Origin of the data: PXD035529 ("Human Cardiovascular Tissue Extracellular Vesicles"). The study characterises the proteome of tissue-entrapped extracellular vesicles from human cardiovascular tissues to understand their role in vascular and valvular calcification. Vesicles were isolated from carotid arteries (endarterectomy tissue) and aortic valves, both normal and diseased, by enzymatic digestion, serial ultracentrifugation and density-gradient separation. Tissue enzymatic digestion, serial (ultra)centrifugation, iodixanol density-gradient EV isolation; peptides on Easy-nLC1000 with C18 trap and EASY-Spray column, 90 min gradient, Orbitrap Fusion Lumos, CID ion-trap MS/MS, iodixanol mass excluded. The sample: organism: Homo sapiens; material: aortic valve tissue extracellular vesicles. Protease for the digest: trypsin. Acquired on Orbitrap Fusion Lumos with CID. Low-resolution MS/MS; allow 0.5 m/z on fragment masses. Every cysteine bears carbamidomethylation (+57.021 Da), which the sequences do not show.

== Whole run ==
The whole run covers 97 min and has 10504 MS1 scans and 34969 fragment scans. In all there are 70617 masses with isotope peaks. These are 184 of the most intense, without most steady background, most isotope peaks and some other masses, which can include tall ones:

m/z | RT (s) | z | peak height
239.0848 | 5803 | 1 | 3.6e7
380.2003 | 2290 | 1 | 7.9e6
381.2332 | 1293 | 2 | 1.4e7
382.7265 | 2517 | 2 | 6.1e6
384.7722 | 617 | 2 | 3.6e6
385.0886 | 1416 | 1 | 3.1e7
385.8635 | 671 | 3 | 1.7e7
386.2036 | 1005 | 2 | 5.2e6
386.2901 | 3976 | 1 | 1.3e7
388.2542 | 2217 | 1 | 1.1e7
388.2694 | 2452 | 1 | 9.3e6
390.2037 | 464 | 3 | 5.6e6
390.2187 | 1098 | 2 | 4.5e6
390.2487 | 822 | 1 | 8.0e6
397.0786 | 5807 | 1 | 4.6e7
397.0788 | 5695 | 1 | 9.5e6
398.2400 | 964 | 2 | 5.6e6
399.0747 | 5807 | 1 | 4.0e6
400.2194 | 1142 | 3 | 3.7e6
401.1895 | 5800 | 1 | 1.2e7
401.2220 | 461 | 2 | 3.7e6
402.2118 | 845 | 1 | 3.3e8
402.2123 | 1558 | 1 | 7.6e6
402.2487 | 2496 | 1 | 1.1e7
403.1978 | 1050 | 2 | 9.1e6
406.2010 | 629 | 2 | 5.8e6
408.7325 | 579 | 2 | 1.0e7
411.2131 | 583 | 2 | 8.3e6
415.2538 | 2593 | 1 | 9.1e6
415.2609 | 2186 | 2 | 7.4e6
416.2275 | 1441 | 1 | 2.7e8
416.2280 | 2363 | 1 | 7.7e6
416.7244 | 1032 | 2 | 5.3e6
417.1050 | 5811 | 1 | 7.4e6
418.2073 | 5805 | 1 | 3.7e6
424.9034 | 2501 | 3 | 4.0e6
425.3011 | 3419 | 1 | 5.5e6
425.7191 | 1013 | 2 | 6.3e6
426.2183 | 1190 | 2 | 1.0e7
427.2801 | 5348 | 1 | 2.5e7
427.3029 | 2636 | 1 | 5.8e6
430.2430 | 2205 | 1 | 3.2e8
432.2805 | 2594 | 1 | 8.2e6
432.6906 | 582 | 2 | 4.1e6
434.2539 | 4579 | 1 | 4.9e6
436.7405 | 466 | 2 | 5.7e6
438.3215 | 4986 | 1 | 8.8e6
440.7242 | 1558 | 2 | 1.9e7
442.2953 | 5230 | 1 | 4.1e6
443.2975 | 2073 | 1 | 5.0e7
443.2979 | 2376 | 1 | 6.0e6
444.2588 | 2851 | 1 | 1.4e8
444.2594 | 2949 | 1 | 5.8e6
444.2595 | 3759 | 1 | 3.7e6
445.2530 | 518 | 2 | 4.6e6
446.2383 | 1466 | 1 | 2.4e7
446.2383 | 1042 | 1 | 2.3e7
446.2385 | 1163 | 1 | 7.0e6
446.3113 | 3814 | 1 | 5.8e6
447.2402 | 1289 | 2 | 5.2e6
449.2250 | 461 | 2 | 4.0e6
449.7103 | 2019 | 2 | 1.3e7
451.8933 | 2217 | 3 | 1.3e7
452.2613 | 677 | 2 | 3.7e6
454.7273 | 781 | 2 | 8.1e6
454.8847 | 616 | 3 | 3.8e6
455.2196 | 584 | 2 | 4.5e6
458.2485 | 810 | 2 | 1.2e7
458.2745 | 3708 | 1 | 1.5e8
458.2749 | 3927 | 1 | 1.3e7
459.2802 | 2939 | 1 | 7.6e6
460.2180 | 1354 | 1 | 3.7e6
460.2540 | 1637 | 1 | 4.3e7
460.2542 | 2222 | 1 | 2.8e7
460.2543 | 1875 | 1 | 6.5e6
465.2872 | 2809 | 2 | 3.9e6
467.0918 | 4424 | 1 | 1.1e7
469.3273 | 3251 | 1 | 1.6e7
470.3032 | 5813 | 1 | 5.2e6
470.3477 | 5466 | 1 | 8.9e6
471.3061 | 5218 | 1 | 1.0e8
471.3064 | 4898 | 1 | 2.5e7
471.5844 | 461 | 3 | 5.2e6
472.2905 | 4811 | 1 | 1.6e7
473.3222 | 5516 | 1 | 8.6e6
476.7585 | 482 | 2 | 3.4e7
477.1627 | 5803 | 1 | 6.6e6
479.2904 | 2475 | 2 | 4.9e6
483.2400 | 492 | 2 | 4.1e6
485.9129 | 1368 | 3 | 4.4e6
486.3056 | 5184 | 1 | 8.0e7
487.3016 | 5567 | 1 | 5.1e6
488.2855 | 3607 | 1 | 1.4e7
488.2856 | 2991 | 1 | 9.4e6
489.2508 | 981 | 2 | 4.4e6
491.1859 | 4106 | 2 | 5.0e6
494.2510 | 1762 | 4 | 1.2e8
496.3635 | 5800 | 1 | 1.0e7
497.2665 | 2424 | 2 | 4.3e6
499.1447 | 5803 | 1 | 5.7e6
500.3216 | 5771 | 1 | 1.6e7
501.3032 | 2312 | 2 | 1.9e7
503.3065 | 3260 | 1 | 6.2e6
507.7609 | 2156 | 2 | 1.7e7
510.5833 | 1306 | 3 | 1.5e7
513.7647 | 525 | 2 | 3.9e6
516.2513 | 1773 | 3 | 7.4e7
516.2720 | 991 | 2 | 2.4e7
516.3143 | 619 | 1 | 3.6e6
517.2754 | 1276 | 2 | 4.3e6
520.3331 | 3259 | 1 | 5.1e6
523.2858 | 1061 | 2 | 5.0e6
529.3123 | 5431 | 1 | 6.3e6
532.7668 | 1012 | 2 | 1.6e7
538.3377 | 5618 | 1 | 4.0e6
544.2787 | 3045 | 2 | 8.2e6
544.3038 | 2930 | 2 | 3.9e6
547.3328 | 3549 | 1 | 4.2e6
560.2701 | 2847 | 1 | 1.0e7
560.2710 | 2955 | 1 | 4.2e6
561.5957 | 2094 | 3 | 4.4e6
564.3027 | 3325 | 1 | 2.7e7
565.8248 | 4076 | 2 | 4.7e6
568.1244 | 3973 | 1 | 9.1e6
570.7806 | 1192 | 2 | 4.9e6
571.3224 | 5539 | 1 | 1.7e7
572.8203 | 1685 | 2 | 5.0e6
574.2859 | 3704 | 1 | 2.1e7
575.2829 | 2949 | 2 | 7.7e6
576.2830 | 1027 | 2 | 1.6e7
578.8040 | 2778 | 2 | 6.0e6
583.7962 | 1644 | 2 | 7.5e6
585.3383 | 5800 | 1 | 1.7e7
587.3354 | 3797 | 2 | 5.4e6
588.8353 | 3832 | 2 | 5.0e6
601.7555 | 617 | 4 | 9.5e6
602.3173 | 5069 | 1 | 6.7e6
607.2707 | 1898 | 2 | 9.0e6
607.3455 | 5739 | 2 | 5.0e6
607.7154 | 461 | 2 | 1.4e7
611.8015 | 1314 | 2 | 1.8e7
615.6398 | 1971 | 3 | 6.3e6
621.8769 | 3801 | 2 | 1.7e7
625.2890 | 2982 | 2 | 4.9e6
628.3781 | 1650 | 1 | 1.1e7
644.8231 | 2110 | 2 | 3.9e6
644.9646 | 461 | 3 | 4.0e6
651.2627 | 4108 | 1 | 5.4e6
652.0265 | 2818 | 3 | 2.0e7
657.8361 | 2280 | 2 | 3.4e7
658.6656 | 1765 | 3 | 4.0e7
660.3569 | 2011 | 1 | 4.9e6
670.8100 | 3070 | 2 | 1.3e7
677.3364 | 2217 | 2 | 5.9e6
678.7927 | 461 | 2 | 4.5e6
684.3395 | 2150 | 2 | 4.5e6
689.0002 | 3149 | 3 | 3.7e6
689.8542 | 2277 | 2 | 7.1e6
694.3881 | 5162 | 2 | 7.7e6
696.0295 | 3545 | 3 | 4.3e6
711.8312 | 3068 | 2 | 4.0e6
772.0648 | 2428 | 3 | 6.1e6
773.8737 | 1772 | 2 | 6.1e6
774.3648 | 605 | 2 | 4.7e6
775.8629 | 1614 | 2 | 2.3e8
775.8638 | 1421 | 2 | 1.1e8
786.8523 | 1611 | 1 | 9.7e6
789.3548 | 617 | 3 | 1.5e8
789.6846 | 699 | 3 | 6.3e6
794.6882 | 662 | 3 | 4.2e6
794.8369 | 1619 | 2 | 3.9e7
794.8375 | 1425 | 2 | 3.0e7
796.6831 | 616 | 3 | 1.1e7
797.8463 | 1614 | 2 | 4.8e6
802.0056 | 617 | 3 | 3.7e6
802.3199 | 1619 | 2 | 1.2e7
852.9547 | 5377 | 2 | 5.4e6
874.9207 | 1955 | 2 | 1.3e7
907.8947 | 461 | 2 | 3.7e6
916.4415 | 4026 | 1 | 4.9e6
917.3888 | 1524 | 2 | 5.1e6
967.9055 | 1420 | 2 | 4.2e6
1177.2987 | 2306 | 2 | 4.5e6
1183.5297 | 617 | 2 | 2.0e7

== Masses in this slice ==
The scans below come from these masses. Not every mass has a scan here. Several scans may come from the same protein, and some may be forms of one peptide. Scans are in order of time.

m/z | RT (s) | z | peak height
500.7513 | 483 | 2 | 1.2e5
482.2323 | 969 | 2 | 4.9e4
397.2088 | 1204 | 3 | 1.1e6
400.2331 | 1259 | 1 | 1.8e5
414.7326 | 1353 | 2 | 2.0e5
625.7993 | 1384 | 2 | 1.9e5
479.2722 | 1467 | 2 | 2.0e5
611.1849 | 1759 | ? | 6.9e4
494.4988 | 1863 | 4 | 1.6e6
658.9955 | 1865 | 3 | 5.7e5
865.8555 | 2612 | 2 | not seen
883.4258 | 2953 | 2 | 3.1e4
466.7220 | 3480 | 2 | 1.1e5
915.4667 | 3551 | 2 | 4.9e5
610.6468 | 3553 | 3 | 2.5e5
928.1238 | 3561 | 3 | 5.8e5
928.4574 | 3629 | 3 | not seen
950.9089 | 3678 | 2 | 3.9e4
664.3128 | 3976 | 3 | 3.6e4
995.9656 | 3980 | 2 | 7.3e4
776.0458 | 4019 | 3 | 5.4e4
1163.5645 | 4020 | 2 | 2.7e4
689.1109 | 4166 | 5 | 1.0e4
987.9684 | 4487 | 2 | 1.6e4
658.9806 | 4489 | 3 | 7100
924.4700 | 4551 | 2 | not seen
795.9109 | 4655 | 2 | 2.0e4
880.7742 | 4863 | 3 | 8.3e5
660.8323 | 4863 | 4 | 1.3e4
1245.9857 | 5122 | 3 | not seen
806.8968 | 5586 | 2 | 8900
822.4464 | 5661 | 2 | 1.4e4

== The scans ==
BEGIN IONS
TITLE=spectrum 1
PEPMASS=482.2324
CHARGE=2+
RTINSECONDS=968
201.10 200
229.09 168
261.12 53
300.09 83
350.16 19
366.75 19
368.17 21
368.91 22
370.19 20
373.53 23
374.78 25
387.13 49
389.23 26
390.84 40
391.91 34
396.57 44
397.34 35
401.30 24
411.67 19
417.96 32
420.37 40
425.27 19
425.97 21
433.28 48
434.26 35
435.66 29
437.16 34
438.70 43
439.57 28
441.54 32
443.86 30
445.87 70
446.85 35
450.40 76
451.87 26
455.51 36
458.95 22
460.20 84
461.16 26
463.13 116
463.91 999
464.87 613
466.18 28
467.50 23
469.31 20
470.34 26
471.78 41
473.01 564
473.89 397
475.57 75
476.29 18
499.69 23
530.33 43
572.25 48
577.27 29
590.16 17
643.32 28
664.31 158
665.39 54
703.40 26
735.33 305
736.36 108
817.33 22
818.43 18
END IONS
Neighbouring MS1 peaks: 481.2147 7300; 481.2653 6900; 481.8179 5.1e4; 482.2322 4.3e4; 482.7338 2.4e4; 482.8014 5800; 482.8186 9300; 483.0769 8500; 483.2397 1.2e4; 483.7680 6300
Best match: DLASNAMNK, probability 99%
From: Clostripain (cloSI, P09870, Hathewaya histolytica)
Peak annotations:
201.10 a(2)
229.09 b(2)
261.12 y(2)
300.09 b(3)
387.13 b(4)
463.13 y(4)
473.01 prec-H2O^2
572.25 b(6)
577.27 y(5)
664.31 y(6)
665.39 y(6) isotope
703.40 b(7)
735.33 y(7)
736.36 y(7) isotope
817.33 b(8)

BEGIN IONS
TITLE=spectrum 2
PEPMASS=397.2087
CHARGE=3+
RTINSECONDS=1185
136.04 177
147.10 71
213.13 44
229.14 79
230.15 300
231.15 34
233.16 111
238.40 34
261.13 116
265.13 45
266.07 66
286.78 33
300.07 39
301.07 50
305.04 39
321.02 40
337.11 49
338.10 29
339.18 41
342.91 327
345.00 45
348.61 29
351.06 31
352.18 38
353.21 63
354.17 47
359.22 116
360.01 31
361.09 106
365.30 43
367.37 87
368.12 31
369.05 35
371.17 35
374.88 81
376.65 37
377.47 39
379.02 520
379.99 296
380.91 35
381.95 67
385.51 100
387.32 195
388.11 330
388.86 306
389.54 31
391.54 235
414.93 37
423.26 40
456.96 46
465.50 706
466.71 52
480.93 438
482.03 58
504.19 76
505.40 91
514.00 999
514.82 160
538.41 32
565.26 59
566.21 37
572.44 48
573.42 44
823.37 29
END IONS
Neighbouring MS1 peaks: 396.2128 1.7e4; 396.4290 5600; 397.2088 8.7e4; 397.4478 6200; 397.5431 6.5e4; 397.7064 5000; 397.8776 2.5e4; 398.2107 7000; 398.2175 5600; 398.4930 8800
Best match: ETPAAFPDTIK, probability 55%; alternatively DNINDKLTEK, probability 10%; alternatively other, probability 35%
Different peptides fit this precursor.
From: Neurobeachin (NBEA, Q8NFP9), if the peptide is right
Peak annotations (first sequence):
147.10 y(1)
213.13 b(2)-H2O
361.09 y(3) or y(6)^2
387.32 y(7)-H2O^2
391.54 prec-H2O^3
465.50 b(9)^2

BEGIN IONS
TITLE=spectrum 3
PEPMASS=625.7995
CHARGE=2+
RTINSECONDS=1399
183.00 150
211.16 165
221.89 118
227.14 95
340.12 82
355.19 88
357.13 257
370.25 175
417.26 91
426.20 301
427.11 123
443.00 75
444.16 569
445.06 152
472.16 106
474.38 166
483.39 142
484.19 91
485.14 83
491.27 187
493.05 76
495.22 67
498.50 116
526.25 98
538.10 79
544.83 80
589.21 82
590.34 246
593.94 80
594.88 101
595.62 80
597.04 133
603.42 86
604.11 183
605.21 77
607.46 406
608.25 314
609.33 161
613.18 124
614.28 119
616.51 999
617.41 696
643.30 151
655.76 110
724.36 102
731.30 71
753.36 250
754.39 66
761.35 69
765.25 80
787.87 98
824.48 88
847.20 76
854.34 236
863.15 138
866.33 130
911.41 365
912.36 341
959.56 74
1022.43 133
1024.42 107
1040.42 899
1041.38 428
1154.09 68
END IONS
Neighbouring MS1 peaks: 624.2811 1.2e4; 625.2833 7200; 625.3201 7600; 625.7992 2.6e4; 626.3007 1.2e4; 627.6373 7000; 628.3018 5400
Best match: (-17.03)-QDLTGDFESKK, probability 95%
From: TBC1 domain family member 31 (TBC1D31, Q96DN5)
Peak annotations:
227.14 b(2)
340.12 b(3)
491.27 y(4)
613.18 b(6)
616.51 prec-H2O^2
753.36 y(6)
754.39 y(6) isotope
911.41 y(8)
959.56 b(9)-NH3
1024.42 y(9)

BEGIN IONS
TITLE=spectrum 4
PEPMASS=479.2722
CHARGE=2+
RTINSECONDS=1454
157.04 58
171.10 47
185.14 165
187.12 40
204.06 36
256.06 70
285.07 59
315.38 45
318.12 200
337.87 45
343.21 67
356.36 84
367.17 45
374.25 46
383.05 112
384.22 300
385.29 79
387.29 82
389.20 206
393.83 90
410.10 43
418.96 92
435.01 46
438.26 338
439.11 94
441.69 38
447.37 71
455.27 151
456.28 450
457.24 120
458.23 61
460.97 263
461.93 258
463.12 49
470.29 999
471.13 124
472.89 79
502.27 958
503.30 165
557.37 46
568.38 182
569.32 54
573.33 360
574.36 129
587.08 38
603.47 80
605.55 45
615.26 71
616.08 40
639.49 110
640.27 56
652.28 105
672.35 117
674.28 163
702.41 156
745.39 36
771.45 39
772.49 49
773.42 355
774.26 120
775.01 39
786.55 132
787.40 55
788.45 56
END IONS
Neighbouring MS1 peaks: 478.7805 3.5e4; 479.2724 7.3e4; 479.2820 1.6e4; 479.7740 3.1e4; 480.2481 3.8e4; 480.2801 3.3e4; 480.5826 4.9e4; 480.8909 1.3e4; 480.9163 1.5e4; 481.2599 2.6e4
Best match: GIN(+0.98)VALANGK, probability 95%
From: Protein FAM3C (FAM3C, Q92520)
Peak annotations:
171.10 b(2)
187.12 y(2)-NH3
204.06 y(2)
318.12 y(3)
367.17 b(4)-H2O
389.20 y(4)
438.26 b(5)-H2O
439.11 b(5)-H2O isotope
456.28 b(5)
457.24 b(5) isotope
470.29 prec-H2O^2
502.27 y(5)
503.30 y(5) isotope
569.32 b(6)
573.33 y(6)
574.36 y(6) isotope
672.35 y(7)

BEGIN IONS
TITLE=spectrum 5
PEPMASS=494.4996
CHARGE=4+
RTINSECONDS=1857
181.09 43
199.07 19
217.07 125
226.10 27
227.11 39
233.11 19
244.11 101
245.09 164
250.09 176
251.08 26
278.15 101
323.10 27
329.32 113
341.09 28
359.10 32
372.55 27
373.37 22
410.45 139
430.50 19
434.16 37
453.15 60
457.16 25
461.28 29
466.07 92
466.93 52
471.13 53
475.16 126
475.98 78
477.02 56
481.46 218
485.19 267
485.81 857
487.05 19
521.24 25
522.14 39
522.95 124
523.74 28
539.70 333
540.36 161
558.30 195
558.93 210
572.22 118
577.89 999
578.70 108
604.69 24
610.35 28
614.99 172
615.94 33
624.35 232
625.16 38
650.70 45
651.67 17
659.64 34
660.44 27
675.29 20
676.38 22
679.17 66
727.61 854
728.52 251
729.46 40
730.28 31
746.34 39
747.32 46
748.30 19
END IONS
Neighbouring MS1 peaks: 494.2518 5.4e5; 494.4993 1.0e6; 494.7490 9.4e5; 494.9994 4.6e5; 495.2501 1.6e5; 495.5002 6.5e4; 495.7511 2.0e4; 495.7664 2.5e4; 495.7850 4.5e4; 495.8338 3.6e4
Best match: DQNYPGAIAIHHPNVAEK with an M+1 precursor, probability 90%
From: Protease 1 (P15636, Achromobacter lyticus), a common contaminant
Peak annotations:
226.10 b(2)-H2O
227.11 b(2)-NH3
244.11 b(2)
329.32 y(6)^2 or y(3)-H2O
341.09 b(3)-NH3
410.45 y(11)^3
521.24 b(4)
522.95 y(9)^2
539.70 y(15)^3
558.30 y(10)^2
577.89 y(16)^3
614.99 y(11)^2
675.29 b(6)
727.61 y(14)^2
746.34 b(7)

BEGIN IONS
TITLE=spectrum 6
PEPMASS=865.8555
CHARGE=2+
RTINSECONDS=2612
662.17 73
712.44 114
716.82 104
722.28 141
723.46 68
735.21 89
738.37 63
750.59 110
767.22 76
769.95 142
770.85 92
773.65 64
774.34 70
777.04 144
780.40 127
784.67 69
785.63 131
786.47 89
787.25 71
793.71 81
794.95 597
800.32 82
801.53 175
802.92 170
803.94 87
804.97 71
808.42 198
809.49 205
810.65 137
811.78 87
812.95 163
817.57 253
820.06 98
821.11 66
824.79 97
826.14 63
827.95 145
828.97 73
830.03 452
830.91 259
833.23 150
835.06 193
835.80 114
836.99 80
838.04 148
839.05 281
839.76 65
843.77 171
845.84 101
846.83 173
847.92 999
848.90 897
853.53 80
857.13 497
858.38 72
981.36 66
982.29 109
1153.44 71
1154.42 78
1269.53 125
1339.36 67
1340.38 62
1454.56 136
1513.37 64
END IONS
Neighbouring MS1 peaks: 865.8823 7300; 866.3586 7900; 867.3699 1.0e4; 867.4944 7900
Best match: IYDADGDGDFDVDDAK, probability 70%; alternatively other, probability 30%
From: Aspartyl/asparaginyl beta-hydroxylase (ASPH, Q12797), if the peptide is right
Peak annotations:
662.17 y(6)
722.28 a(7)
809.49 y(7) or y(15)^2
857.13 prec-H2O^2
981.36 y(9)
1153.44 y(11)
1339.36 y(13)
1340.38 y(13) isotope
1454.56 y(14)
1513.37 b(14)

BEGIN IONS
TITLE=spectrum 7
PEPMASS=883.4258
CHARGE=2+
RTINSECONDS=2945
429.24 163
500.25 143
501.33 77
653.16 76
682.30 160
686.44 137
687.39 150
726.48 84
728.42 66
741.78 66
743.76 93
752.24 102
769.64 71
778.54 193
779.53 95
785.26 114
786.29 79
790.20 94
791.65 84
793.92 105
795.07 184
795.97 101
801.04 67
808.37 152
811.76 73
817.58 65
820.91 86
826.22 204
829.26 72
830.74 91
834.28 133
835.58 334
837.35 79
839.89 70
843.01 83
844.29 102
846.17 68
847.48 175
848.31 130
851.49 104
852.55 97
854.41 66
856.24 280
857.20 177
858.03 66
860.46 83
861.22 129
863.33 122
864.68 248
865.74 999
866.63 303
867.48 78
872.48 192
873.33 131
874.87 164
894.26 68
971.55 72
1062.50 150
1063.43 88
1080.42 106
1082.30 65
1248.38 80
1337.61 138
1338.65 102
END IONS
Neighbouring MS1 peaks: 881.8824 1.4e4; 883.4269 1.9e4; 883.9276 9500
Best match: N(+0.98)M(+15.99)EQFQVSVSVAPNAK, probability 80%; alternatively NM(+15.99)EQ(+0.98)FQVSVSVAPNAK, probability 10%; alternatively NM(+15.99)EQFQ(+0.98)VSVSVAPNAK, probability 5%
The peaks do not settle the modification site.
From: Inter-alpha-trypsin inhibitor heavy chain H4 (ITIH4, Q14624)
Peak annotations (first sequence):
429.24 y(4)
500.25 y(5)
686.44 y(7)
854.41 y(9)-H2O
872.48 y(9)
873.33 y(9) isotope
894.26 b(7)
971.55 y(10)
1062.50 b(9)-H2O
1080.42 b(9)
1337.61 b(12)
1338.65 b(12) isotope

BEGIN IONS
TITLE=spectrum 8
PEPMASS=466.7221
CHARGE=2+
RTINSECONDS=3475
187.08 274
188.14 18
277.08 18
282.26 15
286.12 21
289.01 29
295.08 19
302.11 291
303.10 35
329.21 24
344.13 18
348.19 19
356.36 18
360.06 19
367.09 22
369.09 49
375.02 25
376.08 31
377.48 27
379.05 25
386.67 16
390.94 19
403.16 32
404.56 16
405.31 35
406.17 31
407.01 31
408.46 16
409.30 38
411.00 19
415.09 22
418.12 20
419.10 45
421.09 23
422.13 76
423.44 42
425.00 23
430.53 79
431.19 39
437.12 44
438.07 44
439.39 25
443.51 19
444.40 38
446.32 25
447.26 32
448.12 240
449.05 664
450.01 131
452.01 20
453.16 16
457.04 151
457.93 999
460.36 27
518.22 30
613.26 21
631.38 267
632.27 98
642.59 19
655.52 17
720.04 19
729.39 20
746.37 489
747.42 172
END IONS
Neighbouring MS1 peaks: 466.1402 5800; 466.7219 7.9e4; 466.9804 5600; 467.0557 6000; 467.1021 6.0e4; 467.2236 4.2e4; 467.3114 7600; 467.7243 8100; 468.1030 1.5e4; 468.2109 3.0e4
Best match: unknown

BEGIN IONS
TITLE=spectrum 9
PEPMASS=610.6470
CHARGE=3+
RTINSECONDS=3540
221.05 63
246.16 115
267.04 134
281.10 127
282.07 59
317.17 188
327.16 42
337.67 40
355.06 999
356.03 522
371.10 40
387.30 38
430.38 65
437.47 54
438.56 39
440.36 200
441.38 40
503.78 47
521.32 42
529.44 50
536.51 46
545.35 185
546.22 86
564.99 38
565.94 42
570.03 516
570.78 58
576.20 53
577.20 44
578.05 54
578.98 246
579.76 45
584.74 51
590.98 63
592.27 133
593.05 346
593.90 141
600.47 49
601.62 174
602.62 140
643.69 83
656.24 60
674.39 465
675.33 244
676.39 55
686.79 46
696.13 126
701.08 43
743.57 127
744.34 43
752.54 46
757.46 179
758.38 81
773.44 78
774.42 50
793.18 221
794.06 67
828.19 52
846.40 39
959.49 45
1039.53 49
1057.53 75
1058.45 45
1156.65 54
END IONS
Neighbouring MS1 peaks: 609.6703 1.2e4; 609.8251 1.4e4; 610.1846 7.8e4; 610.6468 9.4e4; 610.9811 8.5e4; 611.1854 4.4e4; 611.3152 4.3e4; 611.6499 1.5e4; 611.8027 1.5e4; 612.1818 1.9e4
Best match: GVGIISEGNETVEDIAAR, probability 99%
From: Sodium/potassium-transporting ATPase subunit alpha-1 (ATP1A1, P05023) (or a close relative)
Peak annotations:
246.16 y(2)
317.17 y(3)
327.16 b(4)
337.67 y(6)^2
387.30 y(7)^2
430.38 y(4)
440.36 b(5)
441.38 b(5) isotope
529.44 b(11)^2
545.35 y(5)
546.22 y(5) isotope
570.03 b(12)-H2O^2
578.98 b(12)^2 or y(11)-H2O^2
674.39 y(6)
675.33 y(6) isotope
696.13 y(13)^2
743.57 y(14)-H2O^2
752.54 y(14)^2
757.46 b(15)^2
773.44 y(7)
774.42 y(7) isotope
793.18 b(16)^2
1039.53 b(11)-H2O
1057.53 b(11)
1058.45 b(11) isotope
1156.65 b(12)

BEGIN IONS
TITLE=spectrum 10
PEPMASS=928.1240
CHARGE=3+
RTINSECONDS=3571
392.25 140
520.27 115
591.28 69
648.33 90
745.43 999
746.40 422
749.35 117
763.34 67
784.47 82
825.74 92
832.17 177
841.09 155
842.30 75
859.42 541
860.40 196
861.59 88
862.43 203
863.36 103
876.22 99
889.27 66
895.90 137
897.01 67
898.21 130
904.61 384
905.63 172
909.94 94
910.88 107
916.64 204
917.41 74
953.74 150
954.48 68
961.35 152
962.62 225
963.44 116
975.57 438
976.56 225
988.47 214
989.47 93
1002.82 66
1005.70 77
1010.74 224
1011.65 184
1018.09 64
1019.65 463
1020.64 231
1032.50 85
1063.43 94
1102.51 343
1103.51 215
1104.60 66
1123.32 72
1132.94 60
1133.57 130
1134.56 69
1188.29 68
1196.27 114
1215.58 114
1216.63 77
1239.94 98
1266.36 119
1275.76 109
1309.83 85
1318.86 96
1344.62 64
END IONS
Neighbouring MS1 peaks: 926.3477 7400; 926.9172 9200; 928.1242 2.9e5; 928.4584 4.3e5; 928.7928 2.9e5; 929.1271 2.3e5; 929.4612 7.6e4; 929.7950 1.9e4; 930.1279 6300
Best match: VNDKYELLGTGFTELNENPGAQSASK, probability 99%
From: Phage major tail protein, TP901-1 family (NCTC503_02179, A0A4U9RSA4, Hathewaya histolytica)
Peak annotations:
392.25 y(4)
520.27 y(5)
591.28 y(6)
648.33 y(7)
745.43 y(8)
746.40 y(8) isotope
749.35 b(6)
784.47 b(14)^2
825.74 y(16)^2
832.17 b(15)-H2O^2
841.09 b(15)^2
859.42 y(9)
860.40 y(9) isotope
862.43 b(7)
863.36 b(7) isotope
876.22 y(17)^2
898.21 b(16)^2
904.61 y(18)^2
961.35 y(19)^2
962.62 b(17)^2
975.57 b(8)
976.56 b(8) isotope
988.47 y(10)
989.47 y(10) isotope
1019.65 b(18)^2
1032.50 b(9)
1102.51 y(11)
1103.51 y(11) isotope
1133.57 b(10)
1134.56 b(10) isotope
1196.27 b(22)^2
1215.58 y(12)
1216.63 y(12) isotope
1239.94 b(23)^2
1266.36 b(24)-H2O^2
1318.86 b(25)^2
1344.62 y(13)

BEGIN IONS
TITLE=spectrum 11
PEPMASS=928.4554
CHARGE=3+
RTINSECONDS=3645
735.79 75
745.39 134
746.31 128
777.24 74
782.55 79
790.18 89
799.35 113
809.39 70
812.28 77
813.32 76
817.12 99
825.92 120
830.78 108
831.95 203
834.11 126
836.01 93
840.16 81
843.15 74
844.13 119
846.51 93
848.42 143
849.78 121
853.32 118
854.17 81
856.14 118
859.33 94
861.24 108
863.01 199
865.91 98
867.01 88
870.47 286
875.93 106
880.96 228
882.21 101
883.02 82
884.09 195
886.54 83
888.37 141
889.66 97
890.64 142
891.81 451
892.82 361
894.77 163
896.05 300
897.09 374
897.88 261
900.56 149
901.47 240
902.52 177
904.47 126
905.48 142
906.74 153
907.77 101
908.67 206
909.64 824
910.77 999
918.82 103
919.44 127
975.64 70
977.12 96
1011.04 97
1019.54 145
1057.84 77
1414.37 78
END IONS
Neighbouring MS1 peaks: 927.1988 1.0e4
Best match: VNDKYELLGTGFTELNENPGAQSASK with an M+1 precursor, probability 25%; alternatively other, probability 75%
From: Phage major tail protein, TP901-1 family (NCTC503_02179, A0A4U9RSA4, Hathewaya histolytica), if the peptide is right
Peak annotations:
745.39 y(8)
859.33 y(9)
875.93 y(17)^2
904.47 y(18)^2
975.64 b(8)
1019.54 b(18)^2

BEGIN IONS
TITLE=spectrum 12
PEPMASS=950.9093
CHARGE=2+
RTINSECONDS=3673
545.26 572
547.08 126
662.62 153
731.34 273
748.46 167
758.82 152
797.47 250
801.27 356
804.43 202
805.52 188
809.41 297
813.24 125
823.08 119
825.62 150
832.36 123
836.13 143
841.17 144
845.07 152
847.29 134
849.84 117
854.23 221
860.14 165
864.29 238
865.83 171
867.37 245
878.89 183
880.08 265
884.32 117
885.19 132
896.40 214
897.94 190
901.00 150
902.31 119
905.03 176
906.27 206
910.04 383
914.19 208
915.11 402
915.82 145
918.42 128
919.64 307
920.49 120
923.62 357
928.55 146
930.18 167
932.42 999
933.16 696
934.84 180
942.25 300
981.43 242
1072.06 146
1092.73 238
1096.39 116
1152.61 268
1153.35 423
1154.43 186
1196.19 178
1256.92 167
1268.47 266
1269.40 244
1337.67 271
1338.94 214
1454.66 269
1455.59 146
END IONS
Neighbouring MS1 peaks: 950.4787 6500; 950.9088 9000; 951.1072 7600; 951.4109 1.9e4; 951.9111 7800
Best match: LGIYDADGDGDFDVDDAK, probability 99%
From: Aspartyl/asparaginyl beta-hydroxylase (ASPH, Q12797)
Peak annotations:
748.46 b(7)
809.41 y(7)
865.83 y(16)^2
942.25 prec-H2O^2
981.43 y(9)
1096.39 y(10)
1153.35 y(11)
1154.43 y(11) isotope
1268.47 y(12)
1269.40 y(12) isotope
1454.66 y(14)
1455.59 y(14) isotope

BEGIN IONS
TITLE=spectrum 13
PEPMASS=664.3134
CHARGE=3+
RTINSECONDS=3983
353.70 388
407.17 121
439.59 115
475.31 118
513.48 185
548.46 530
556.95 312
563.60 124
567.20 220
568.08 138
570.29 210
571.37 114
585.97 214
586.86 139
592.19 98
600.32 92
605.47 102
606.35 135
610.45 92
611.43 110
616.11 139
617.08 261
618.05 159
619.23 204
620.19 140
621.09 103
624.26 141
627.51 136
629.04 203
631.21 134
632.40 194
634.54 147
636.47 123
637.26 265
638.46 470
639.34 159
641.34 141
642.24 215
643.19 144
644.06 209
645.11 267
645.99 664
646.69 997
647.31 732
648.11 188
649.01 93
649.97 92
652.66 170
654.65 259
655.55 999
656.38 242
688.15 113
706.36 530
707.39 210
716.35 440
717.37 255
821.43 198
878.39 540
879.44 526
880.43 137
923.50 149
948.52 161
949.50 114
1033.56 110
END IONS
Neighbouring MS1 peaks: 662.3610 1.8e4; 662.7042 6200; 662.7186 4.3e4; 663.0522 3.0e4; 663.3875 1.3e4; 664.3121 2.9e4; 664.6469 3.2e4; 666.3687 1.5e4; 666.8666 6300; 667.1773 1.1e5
Best match: LNEM(+15.99)IVYSFGDPSNNFK, probability 90%
From: Clostripain (cloSI, P09870, Hathewaya histolytica)
Peak annotations:
353.70 y(6)^2
513.48 y(9)^2
556.95 y(10)^2
585.97 b(10)^2
638.46 y(11)^2
706.36 y(6)
707.39 y(6) isotope
716.35 b(6)
717.37 b(6) isotope
821.43 y(7)
878.39 y(8)

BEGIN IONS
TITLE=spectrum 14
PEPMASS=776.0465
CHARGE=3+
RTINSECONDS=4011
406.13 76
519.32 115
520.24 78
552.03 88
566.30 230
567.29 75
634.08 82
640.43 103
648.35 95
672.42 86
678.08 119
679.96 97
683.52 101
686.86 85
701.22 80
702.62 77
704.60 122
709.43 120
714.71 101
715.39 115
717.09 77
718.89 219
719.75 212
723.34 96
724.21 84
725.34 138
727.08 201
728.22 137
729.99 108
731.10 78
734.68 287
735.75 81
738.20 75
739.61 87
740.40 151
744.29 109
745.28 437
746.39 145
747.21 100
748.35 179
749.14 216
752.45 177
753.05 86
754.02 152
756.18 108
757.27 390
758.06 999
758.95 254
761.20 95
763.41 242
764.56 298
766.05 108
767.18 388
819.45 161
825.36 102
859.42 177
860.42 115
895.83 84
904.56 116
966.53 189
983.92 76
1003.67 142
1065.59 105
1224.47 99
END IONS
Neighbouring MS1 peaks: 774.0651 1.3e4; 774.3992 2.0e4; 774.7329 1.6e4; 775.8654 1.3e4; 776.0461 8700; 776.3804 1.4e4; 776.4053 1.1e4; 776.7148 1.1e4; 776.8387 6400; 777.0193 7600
Relative to scan 10, this peptide measures about 456.23 Da lighter. Shared peaks include that scan's y(7), y(8), y(9) and y(16)^2. Moved by the same mass, divided by the ion's charge: that scan's b(7) to 406.13 (b(3) here), b(8) to 519.32 (b(4) here), b(17)^2 to 734.68 (b(13)^2 here).
Best match: YELLGTGFTELNENPGAQSASK, probability 99%
From: Phage major tail protein, TP901-1 family (NCTC503_02179, A0A4U9RSA4, Hathewaya histolytica)
Peak annotations:
406.13 b(3)
519.32 b(4)
552.03 y(11)^2
648.35 y(7)
723.34 y(14)^2
734.68 b(13)^2
745.28 y(8)
746.39 y(8) isotope
825.36 y(16)^2
859.42 y(9)
860.42 y(9) isotope
1224.47 b(11)

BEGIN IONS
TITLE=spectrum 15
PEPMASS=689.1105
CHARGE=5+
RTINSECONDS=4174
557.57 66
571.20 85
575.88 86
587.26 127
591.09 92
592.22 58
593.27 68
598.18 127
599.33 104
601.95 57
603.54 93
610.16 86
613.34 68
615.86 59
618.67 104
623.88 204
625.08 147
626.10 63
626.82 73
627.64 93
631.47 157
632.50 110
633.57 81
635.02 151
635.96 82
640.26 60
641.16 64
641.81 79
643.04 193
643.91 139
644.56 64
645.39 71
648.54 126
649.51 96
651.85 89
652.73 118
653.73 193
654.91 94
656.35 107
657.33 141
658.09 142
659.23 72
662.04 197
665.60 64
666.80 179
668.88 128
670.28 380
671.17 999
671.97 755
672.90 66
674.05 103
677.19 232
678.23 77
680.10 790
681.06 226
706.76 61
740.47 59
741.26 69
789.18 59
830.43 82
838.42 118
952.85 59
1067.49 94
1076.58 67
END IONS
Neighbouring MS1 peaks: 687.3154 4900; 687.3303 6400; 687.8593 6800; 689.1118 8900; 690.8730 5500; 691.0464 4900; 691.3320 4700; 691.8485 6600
Best match: no confident match

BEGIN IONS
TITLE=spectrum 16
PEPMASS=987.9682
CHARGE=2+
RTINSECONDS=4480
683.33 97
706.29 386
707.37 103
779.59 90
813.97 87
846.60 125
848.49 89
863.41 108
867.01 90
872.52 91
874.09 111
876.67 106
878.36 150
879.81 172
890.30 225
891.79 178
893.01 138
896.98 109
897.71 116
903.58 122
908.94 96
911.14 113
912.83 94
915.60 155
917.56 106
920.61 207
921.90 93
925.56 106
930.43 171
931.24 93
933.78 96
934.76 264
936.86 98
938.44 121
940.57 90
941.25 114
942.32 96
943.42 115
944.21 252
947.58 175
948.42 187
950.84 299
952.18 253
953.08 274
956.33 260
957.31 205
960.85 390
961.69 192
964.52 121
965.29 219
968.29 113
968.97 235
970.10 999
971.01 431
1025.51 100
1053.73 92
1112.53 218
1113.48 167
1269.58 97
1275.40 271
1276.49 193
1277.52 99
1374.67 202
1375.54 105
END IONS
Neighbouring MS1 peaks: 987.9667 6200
Best match: LNEMIVYSFGDPSNNFK, probability 99%
From: Clostripain (cloSI, P09870, Hathewaya histolytica)
Peak annotations:
683.33 b(6)-NH3
706.29 y(6)
707.37 y(6) isotope
863.41 b(7)
878.36 y(8)
1025.51 y(9)
1112.53 y(10)
1113.48 y(10) isotope
1269.58 b(11)
1275.40 y(11)
1276.49 y(11) isotope
1374.67 y(12)
1375.54 y(12) isotope

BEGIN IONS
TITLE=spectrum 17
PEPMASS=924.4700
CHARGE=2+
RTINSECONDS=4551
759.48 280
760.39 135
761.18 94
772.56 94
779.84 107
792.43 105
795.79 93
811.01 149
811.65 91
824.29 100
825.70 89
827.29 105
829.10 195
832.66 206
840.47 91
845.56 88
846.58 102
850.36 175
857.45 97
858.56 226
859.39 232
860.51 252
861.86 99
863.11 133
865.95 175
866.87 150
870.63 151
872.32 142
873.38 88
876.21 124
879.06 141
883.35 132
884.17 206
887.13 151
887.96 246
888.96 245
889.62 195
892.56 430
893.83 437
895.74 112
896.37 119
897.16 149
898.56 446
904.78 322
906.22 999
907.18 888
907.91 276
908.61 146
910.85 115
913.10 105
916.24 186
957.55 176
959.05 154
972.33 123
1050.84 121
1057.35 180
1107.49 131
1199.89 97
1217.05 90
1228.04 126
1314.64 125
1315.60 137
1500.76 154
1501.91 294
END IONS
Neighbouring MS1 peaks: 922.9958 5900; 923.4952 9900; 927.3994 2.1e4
Best match: M(+15.99)SIN(+0.98)AEEVVVGDLVEVK, probability 70%; alternatively other, probability 30%
From: Sodium/potassium-transporting ATPase subunit alpha-1 (ATP1A1, P05023), if the peptide is right
Peak annotations:
759.48 y(7)
760.39 y(7) isotope
792.43 b(7)
858.56 y(8)
957.55 y(9)
1314.64 y(12)
1500.76 y(14)

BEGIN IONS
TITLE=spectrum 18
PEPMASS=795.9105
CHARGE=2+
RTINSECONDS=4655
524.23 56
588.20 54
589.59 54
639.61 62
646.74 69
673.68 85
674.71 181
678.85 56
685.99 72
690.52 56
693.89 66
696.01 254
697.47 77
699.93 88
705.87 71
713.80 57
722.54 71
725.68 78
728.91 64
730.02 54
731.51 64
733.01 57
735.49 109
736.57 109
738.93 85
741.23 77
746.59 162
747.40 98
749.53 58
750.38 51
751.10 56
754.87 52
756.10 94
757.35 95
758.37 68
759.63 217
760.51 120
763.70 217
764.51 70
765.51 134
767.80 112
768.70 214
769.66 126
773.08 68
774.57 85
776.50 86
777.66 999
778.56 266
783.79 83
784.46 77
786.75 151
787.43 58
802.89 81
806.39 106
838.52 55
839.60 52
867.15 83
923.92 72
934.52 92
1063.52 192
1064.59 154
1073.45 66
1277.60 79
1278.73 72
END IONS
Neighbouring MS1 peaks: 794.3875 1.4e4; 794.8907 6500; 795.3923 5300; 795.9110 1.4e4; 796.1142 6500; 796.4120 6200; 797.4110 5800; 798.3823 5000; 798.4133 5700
Best match: EAIN(+0.98)VEQAFQTIAR, probability 95%
From: Ras-related protein Rab-7a (RAB7A, P51149)
Peak annotations:
588.20 y(5)
696.01 y(12)^2
731.51 y(13)^2
735.49 y(6)
786.75 prec-H2O^2
806.39 y(7)
838.52 b(8)-H2O
934.52 y(8)
1063.52 y(9)
1064.59 y(9) isotope
1277.60 y(11)
1278.73 y(11) isotope

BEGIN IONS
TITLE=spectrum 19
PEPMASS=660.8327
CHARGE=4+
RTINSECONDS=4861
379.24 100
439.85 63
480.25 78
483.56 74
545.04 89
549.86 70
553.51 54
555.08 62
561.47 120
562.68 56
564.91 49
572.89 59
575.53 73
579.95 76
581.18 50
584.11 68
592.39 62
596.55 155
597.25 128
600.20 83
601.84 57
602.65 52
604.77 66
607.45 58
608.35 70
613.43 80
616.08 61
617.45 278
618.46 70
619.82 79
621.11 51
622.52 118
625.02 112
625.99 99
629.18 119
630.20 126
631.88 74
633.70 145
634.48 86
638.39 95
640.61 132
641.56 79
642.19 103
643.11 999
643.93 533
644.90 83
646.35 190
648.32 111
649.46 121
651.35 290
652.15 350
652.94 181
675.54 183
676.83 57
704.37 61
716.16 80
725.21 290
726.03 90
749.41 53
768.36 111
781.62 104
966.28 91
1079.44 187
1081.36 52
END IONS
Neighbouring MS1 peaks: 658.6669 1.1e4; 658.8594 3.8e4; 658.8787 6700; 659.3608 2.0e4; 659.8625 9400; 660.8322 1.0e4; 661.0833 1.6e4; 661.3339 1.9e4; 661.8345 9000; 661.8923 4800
Best match: TGVDTEAEYIIVDLDKPAETTGFR, probability 99%
From: Phage major tail protein, TP901-1 family (NCTC503_02179, A0A4U9RSA4, Hathewaya histolytica)
Peak annotations:
379.24 y(3)
439.85 y(8)^2
480.25 y(4)
561.47 y(10)^2
646.35 b(12)^2 or a(7)
675.54 y(12)^2
725.21 y(13)^2
781.62 y(14)^2 or y(7)
966.28 b(9) or b(18)^2
1079.44 b(10)

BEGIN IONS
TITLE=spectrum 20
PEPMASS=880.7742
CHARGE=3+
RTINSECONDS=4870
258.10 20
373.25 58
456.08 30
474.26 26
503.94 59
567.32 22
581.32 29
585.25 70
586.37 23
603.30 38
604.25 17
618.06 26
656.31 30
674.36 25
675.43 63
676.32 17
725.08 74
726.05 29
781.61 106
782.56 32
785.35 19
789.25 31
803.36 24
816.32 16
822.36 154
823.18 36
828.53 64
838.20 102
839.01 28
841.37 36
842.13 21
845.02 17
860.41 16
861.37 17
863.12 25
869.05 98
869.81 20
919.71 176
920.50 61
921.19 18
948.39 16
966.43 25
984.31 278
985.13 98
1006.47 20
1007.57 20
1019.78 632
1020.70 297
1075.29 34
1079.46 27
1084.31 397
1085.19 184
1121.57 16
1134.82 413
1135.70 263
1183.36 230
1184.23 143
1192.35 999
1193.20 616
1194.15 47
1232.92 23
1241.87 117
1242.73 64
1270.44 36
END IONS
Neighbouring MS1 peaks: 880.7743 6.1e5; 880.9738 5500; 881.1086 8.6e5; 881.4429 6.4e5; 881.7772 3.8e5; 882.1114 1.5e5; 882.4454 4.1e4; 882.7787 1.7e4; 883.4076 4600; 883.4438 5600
Same neutral mass as scan 19, at another charge and at about the same time. Recurring here: scan 19's b(10), y(12)^2 and y(13)^2.
Best match: TGVDTEAEYIIVDLDKPAETTGFR, probability 99%
From: Phage major tail protein, TP901-1 family (NCTC503_02179, A0A4U9RSA4, Hathewaya histolytica)
Peak annotations:
258.10 b(3)
373.25 b(4)
474.26 b(5)
503.94 y(9)^2
581.32 y(5)
585.25 b(6)-H2O
586.37 b(6)-H2O isotope
603.30 b(6)
604.25 b(6) isotope
618.06 y(11)^2
674.36 b(7)
675.43 y(12)^2
725.08 y(13)^2
781.61 y(14)^2 or y(7)
803.36 b(8)
838.20 y(15)^2
919.71 y(16)^2
966.43 b(9)
984.31 y(17)^2
1006.47 y(9)
1019.78 y(18)^2
1079.46 b(10)
1084.31 y(19)^2
1121.57 y(10)
1134.82 y(20)^2
1183.36 y(21)-H2O^2
1192.35 y(21)^2
1241.87 y(22)^2
1270.44 y(23)^2

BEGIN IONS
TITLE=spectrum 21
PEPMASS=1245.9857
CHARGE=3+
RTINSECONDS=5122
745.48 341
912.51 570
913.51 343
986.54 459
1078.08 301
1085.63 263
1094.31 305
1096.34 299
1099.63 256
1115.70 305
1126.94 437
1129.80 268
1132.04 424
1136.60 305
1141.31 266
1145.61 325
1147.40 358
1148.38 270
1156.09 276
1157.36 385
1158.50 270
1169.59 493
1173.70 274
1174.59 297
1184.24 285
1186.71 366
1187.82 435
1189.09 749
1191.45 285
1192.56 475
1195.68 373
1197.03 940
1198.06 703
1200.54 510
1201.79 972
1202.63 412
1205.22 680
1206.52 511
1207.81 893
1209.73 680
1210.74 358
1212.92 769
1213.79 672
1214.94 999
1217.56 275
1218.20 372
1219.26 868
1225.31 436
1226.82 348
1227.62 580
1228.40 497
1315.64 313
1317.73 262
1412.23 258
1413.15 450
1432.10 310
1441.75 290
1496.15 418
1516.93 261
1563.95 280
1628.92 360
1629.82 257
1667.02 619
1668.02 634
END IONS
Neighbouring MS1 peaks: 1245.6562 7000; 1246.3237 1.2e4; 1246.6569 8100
Best match: VVEREEAVPEASPVTQAGASVITVETVIQENVGAQK with an M+1 precursor, probability 85%; alternatively other, probability 15%
From: Band 4.1-like protein 2 (EPB41L2, O43491)
Peak annotations:
745.48 y(7)
912.51 b(8)
913.51 b(8) isotope
986.54 y(9)
1085.63 y(10)
1186.71 y(11)
1209.73 b(11)
1212.92 y(35)^3
1315.64 y(12)
1412.23 y(28)^2
1432.10 b(28)^2
1496.15 b(29)^2
1628.92 y(15)
1629.82 y(15) isotope
1667.02 b(32)^2

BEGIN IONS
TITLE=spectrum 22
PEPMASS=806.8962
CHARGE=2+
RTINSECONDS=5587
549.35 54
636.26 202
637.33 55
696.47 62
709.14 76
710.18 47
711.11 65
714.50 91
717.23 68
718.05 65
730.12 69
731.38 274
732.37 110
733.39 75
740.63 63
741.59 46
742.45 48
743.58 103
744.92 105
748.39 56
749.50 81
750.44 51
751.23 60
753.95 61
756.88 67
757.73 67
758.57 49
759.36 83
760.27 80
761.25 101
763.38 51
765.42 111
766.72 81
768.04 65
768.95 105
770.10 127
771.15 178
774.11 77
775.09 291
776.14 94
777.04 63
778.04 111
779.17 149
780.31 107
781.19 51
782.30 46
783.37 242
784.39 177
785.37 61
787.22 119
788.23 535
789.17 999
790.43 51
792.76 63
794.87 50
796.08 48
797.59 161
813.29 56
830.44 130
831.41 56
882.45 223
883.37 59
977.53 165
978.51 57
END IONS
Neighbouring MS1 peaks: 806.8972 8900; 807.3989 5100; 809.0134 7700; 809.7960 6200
Best match: DQFNLIVFSTEATQ, probability 55%; alternatively other, probability 45%
From: Inter-alpha-trypsin inhibitor heavy chain H4 (ITIH4, Q14624), if the peptide is right
Peak annotations:
549.35 y(5)
636.26 y(6)
637.33 y(6) isotope
731.38 b(6)
732.37 b(6) isotope
783.37 y(7)
830.44 b(7)
831.41 b(7) isotope
882.45 y(8)
883.37 y(8) isotope
977.53 b(8)

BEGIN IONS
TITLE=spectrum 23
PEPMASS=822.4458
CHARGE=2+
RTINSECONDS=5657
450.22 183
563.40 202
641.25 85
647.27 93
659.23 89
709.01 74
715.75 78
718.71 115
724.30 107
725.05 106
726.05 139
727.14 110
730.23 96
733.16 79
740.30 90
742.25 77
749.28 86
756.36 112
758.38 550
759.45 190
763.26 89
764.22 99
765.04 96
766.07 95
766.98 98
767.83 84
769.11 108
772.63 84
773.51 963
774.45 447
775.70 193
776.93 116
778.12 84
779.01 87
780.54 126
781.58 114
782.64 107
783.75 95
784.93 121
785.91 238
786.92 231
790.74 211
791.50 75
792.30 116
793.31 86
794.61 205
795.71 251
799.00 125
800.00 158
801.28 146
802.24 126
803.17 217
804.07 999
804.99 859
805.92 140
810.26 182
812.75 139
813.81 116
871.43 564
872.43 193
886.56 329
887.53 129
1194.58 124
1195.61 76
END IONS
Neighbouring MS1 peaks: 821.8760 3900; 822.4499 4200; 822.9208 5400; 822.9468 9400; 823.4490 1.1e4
Best match: (-17.03)-QLADTM(+15.99)VLPIIQFR, probability 90%
From: DCC-interacting protein 13-beta (APPL2, Q8NEU8)
Peak annotations:
450.22 y(3)
563.40 y(4)
641.25 b(6)-H2O
659.23 b(6)
740.30 b(7)-H2O
758.38 b(7)
759.45 b(7) isotope
766.98 y(13)^2
773.51 y(6)
774.45 y(6) isotope
871.43 b(8)
872.43 b(8) isotope
886.56 y(7)
887.53 y(7) isotope
1194.58 b(11)
1195.61 b(11) isotope

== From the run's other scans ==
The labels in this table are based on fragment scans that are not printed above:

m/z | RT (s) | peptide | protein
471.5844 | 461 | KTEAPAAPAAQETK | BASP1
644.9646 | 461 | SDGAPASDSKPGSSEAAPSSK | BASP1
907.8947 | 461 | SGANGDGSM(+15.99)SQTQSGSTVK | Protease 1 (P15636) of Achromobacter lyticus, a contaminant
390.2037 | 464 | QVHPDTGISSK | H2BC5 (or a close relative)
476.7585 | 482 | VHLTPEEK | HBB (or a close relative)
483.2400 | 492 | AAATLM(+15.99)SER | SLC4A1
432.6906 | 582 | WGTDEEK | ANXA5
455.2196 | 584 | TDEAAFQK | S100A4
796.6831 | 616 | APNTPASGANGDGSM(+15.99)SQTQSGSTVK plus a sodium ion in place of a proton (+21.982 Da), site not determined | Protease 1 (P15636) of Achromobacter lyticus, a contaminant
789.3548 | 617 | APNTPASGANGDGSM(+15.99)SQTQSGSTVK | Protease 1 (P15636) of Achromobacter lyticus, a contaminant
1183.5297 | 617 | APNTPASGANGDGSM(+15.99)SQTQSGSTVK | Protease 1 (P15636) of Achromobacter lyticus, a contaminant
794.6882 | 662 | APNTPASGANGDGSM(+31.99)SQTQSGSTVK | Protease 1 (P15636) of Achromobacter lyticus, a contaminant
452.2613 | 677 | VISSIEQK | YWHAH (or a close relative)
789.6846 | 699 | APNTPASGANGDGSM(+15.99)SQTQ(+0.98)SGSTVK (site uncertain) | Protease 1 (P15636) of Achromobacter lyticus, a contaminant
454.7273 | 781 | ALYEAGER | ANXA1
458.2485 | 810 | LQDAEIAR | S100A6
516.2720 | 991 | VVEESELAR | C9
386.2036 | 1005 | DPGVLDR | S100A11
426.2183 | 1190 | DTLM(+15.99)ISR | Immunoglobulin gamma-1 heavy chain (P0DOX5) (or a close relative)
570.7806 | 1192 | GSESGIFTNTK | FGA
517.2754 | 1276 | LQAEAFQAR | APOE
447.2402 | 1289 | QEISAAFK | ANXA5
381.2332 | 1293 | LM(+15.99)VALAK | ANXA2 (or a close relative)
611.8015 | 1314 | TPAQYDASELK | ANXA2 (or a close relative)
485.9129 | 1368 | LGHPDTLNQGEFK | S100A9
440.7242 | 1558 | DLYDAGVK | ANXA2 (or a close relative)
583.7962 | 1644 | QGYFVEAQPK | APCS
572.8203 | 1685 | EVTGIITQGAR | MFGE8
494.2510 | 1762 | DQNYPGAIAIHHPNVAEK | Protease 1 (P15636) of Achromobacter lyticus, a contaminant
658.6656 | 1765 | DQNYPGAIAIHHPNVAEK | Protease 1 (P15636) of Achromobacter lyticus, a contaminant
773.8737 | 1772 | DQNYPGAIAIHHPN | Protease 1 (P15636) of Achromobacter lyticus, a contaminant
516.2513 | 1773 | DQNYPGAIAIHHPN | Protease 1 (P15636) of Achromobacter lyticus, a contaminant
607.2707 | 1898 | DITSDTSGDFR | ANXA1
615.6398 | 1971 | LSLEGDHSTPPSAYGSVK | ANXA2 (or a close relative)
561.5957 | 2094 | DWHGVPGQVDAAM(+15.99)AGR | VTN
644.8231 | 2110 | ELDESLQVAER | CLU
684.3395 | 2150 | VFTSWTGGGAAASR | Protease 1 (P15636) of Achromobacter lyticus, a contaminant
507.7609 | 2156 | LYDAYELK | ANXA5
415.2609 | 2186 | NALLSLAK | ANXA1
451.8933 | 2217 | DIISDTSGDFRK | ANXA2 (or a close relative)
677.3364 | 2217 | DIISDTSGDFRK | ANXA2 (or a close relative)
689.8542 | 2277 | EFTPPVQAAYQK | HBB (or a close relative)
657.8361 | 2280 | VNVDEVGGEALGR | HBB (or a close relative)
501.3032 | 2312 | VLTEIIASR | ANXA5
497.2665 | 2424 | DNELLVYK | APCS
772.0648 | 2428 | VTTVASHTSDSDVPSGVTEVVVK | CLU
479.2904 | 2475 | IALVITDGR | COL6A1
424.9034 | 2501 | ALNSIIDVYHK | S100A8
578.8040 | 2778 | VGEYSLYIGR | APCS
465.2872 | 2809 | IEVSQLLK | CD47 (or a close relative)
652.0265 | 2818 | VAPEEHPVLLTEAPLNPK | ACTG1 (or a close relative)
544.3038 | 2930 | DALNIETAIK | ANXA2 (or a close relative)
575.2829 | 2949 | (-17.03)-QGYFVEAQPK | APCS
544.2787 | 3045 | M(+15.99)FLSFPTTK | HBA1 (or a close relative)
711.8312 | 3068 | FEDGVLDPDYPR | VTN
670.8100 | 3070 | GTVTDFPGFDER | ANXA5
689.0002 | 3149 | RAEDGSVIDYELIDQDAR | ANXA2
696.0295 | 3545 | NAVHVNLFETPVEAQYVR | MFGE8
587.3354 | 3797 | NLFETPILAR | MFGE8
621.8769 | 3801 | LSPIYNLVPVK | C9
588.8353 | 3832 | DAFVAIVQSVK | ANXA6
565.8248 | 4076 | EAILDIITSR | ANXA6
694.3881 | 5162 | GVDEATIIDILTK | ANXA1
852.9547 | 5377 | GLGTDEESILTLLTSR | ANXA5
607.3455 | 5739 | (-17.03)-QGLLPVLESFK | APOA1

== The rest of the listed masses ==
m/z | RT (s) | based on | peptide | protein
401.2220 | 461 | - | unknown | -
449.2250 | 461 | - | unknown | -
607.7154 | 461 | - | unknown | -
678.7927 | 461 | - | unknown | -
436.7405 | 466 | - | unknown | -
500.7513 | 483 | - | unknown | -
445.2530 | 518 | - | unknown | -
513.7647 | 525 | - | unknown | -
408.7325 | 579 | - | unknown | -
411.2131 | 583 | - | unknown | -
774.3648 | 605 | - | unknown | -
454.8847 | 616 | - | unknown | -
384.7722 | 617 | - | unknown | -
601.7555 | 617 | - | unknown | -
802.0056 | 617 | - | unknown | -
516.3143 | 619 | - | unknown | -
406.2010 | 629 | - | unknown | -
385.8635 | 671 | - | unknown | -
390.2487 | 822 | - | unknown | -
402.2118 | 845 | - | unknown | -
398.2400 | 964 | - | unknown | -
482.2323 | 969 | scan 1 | DLASNAMNK | cloSI
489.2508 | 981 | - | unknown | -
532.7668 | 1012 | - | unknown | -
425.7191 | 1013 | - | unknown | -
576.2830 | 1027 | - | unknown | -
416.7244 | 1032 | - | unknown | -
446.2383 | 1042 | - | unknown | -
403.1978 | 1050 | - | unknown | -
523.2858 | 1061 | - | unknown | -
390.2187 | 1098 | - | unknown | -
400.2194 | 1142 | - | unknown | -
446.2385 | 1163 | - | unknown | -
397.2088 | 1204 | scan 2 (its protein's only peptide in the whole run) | ETPAAFPDTIK (uncertain) | NBEA, if the peptide is right (rests on one peptide)
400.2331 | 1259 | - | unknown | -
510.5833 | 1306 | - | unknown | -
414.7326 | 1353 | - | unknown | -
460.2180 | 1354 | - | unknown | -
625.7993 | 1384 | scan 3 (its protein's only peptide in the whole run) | (-17.03)-QDLTGDFESKK | TBC1D31 (rests on one peptide)
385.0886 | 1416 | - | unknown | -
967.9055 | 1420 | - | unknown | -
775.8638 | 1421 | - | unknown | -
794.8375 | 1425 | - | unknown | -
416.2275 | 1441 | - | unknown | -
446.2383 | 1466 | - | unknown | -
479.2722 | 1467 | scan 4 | GIN(+0.98)VALANGK | FAM3C
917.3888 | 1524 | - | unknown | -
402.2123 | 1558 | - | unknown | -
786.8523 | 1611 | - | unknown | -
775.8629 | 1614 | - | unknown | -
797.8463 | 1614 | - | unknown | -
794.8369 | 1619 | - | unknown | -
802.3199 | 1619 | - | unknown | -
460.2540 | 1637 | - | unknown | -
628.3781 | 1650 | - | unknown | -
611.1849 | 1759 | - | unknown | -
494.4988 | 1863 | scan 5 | DQNYPGAIAIHHPNVAEK with an M+1 precursor | Protease 1 (P15636) of Achromobacter lyticus, a contaminant
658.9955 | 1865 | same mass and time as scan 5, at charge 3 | DQNYPGAIAIHHPNVAEK with an M+1 precursor | Protease 1 (P15636) of Achromobacter lyticus, a contaminant
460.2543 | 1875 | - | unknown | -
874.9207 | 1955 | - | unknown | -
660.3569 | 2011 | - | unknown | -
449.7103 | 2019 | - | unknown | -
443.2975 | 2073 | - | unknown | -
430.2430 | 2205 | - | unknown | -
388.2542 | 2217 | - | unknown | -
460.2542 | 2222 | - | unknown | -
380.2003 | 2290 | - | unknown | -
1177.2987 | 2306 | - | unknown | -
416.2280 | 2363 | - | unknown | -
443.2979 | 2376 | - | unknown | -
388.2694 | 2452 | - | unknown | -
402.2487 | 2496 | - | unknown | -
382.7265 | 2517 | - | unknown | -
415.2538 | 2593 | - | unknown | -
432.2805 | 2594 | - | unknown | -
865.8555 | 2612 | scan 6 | IYDADGDGDFDVDDAK (uncertain) | ASPH, if the peptide is right
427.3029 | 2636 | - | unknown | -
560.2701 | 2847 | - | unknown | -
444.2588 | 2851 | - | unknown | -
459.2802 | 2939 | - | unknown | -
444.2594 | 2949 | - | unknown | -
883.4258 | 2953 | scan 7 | N(+0.98)M(+15.99)EQFQVSVSVAPNAK (site uncertain) | ITIH4
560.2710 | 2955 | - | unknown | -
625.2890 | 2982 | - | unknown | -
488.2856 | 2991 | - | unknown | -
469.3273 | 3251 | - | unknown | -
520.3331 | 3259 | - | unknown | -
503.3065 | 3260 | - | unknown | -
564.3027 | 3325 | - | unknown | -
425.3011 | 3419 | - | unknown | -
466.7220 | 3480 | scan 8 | unknown | -
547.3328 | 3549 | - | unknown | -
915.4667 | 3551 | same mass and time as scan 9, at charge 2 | GVGIISEGNETVEDIAAR | ATP1A1 (or a close relative)
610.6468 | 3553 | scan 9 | GVGIISEGNETVEDIAAR | ATP1A1 (or a close relative)
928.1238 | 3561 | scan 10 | VNDKYELLGTGFTELNENPGAQSASK | Phage major tail protein, TP901-1 family (A0A4U9RSA4)
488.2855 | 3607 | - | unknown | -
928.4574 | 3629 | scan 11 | VNDKYELLGTGFTELNENPGAQSASK with an M+1 precursor (only a guess) | Phage major tail protein, TP901-1 family (A0A4U9RSA4), if the peptide is right
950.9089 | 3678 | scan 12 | LGIYDADGDGDFDVDDAK | ASPH
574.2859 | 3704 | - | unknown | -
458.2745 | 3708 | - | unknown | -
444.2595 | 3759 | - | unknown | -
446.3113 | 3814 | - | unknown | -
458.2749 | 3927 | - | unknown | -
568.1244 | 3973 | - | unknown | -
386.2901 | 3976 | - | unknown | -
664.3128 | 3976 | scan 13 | LNEM(+15.99)IVYSFGDPSNNFK | cloSI
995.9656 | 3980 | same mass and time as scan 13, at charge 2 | LNEM(+15.99)IVYSFGDPSNNFK | cloSI
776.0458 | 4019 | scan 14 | YELLGTGFTELNENPGAQSASK | Phage major tail protein, TP901-1 family (A0A4U9RSA4)
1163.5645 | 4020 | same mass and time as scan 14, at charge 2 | YELLGTGFTELNENPGAQSASK | Phage major tail protein, TP901-1 family (A0A4U9RSA4)
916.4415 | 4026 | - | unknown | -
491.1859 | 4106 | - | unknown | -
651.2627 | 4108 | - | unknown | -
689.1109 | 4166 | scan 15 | unknown | -
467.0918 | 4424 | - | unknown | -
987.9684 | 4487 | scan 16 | LNEMIVYSFGDPSNNFK | cloSI
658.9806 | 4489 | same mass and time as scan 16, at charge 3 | LNEMIVYSFGDPSNNFK | cloSI
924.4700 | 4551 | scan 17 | M(+15.99)SIN(+0.98)AEEVVVGDLVEVK (uncertain) | ATP1A1, if the peptide is right
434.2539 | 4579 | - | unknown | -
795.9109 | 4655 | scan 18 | EAIN(+0.98)VEQAFQTIAR | RAB7A
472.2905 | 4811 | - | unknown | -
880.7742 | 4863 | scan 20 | TGVDTEAEYIIVDLDKPAETTGFR | Phage major tail protein, TP901-1 family (A0A4U9RSA4)
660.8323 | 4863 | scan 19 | TGVDTEAEYIIVDLDKPAETTGFR | Phage major tail protein, TP901-1 family (A0A4U9RSA4)
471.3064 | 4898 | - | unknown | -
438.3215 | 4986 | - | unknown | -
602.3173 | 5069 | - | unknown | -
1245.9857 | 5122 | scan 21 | VVEREEAVPEASPVTQAGASVITVETVIQENVGAQK with an M+1 precursor | EPB41L2
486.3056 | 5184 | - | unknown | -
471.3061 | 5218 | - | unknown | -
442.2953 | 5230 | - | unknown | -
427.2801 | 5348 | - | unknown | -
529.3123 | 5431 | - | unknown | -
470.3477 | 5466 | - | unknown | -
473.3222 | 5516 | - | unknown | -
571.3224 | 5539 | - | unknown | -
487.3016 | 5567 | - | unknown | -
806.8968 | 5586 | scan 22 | DQFNLIVFSTEATQ (uncertain) | ITIH4, if the peptide is right
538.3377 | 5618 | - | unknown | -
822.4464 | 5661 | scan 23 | (-17.03)-QLADTM(+15.99)VLPIIQFR | APPL2
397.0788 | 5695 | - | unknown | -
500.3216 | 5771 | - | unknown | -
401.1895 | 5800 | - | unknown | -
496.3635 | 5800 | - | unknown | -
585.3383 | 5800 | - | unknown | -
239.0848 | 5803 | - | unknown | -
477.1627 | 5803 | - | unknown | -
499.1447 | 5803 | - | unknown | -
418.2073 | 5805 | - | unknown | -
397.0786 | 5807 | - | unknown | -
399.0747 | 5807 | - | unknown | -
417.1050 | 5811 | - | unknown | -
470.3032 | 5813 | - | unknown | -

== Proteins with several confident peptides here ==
- Scans 1, 13 and 16: 2 peptides of Clostripain (cloSI, P09870, Hathewaya histolytica). These scans cover residues 410-435 of its 526 residues.
- Scans 10, 14, 19 and 20: 3 peptides of Phage major tail protein, TP901-1 family (NCTC503_02179, A0A4U9RSA4, Hathewaya histolytica). These scans cover residues 15-40 and 84-107 of its 159 residues. Scan 11 may belong here too.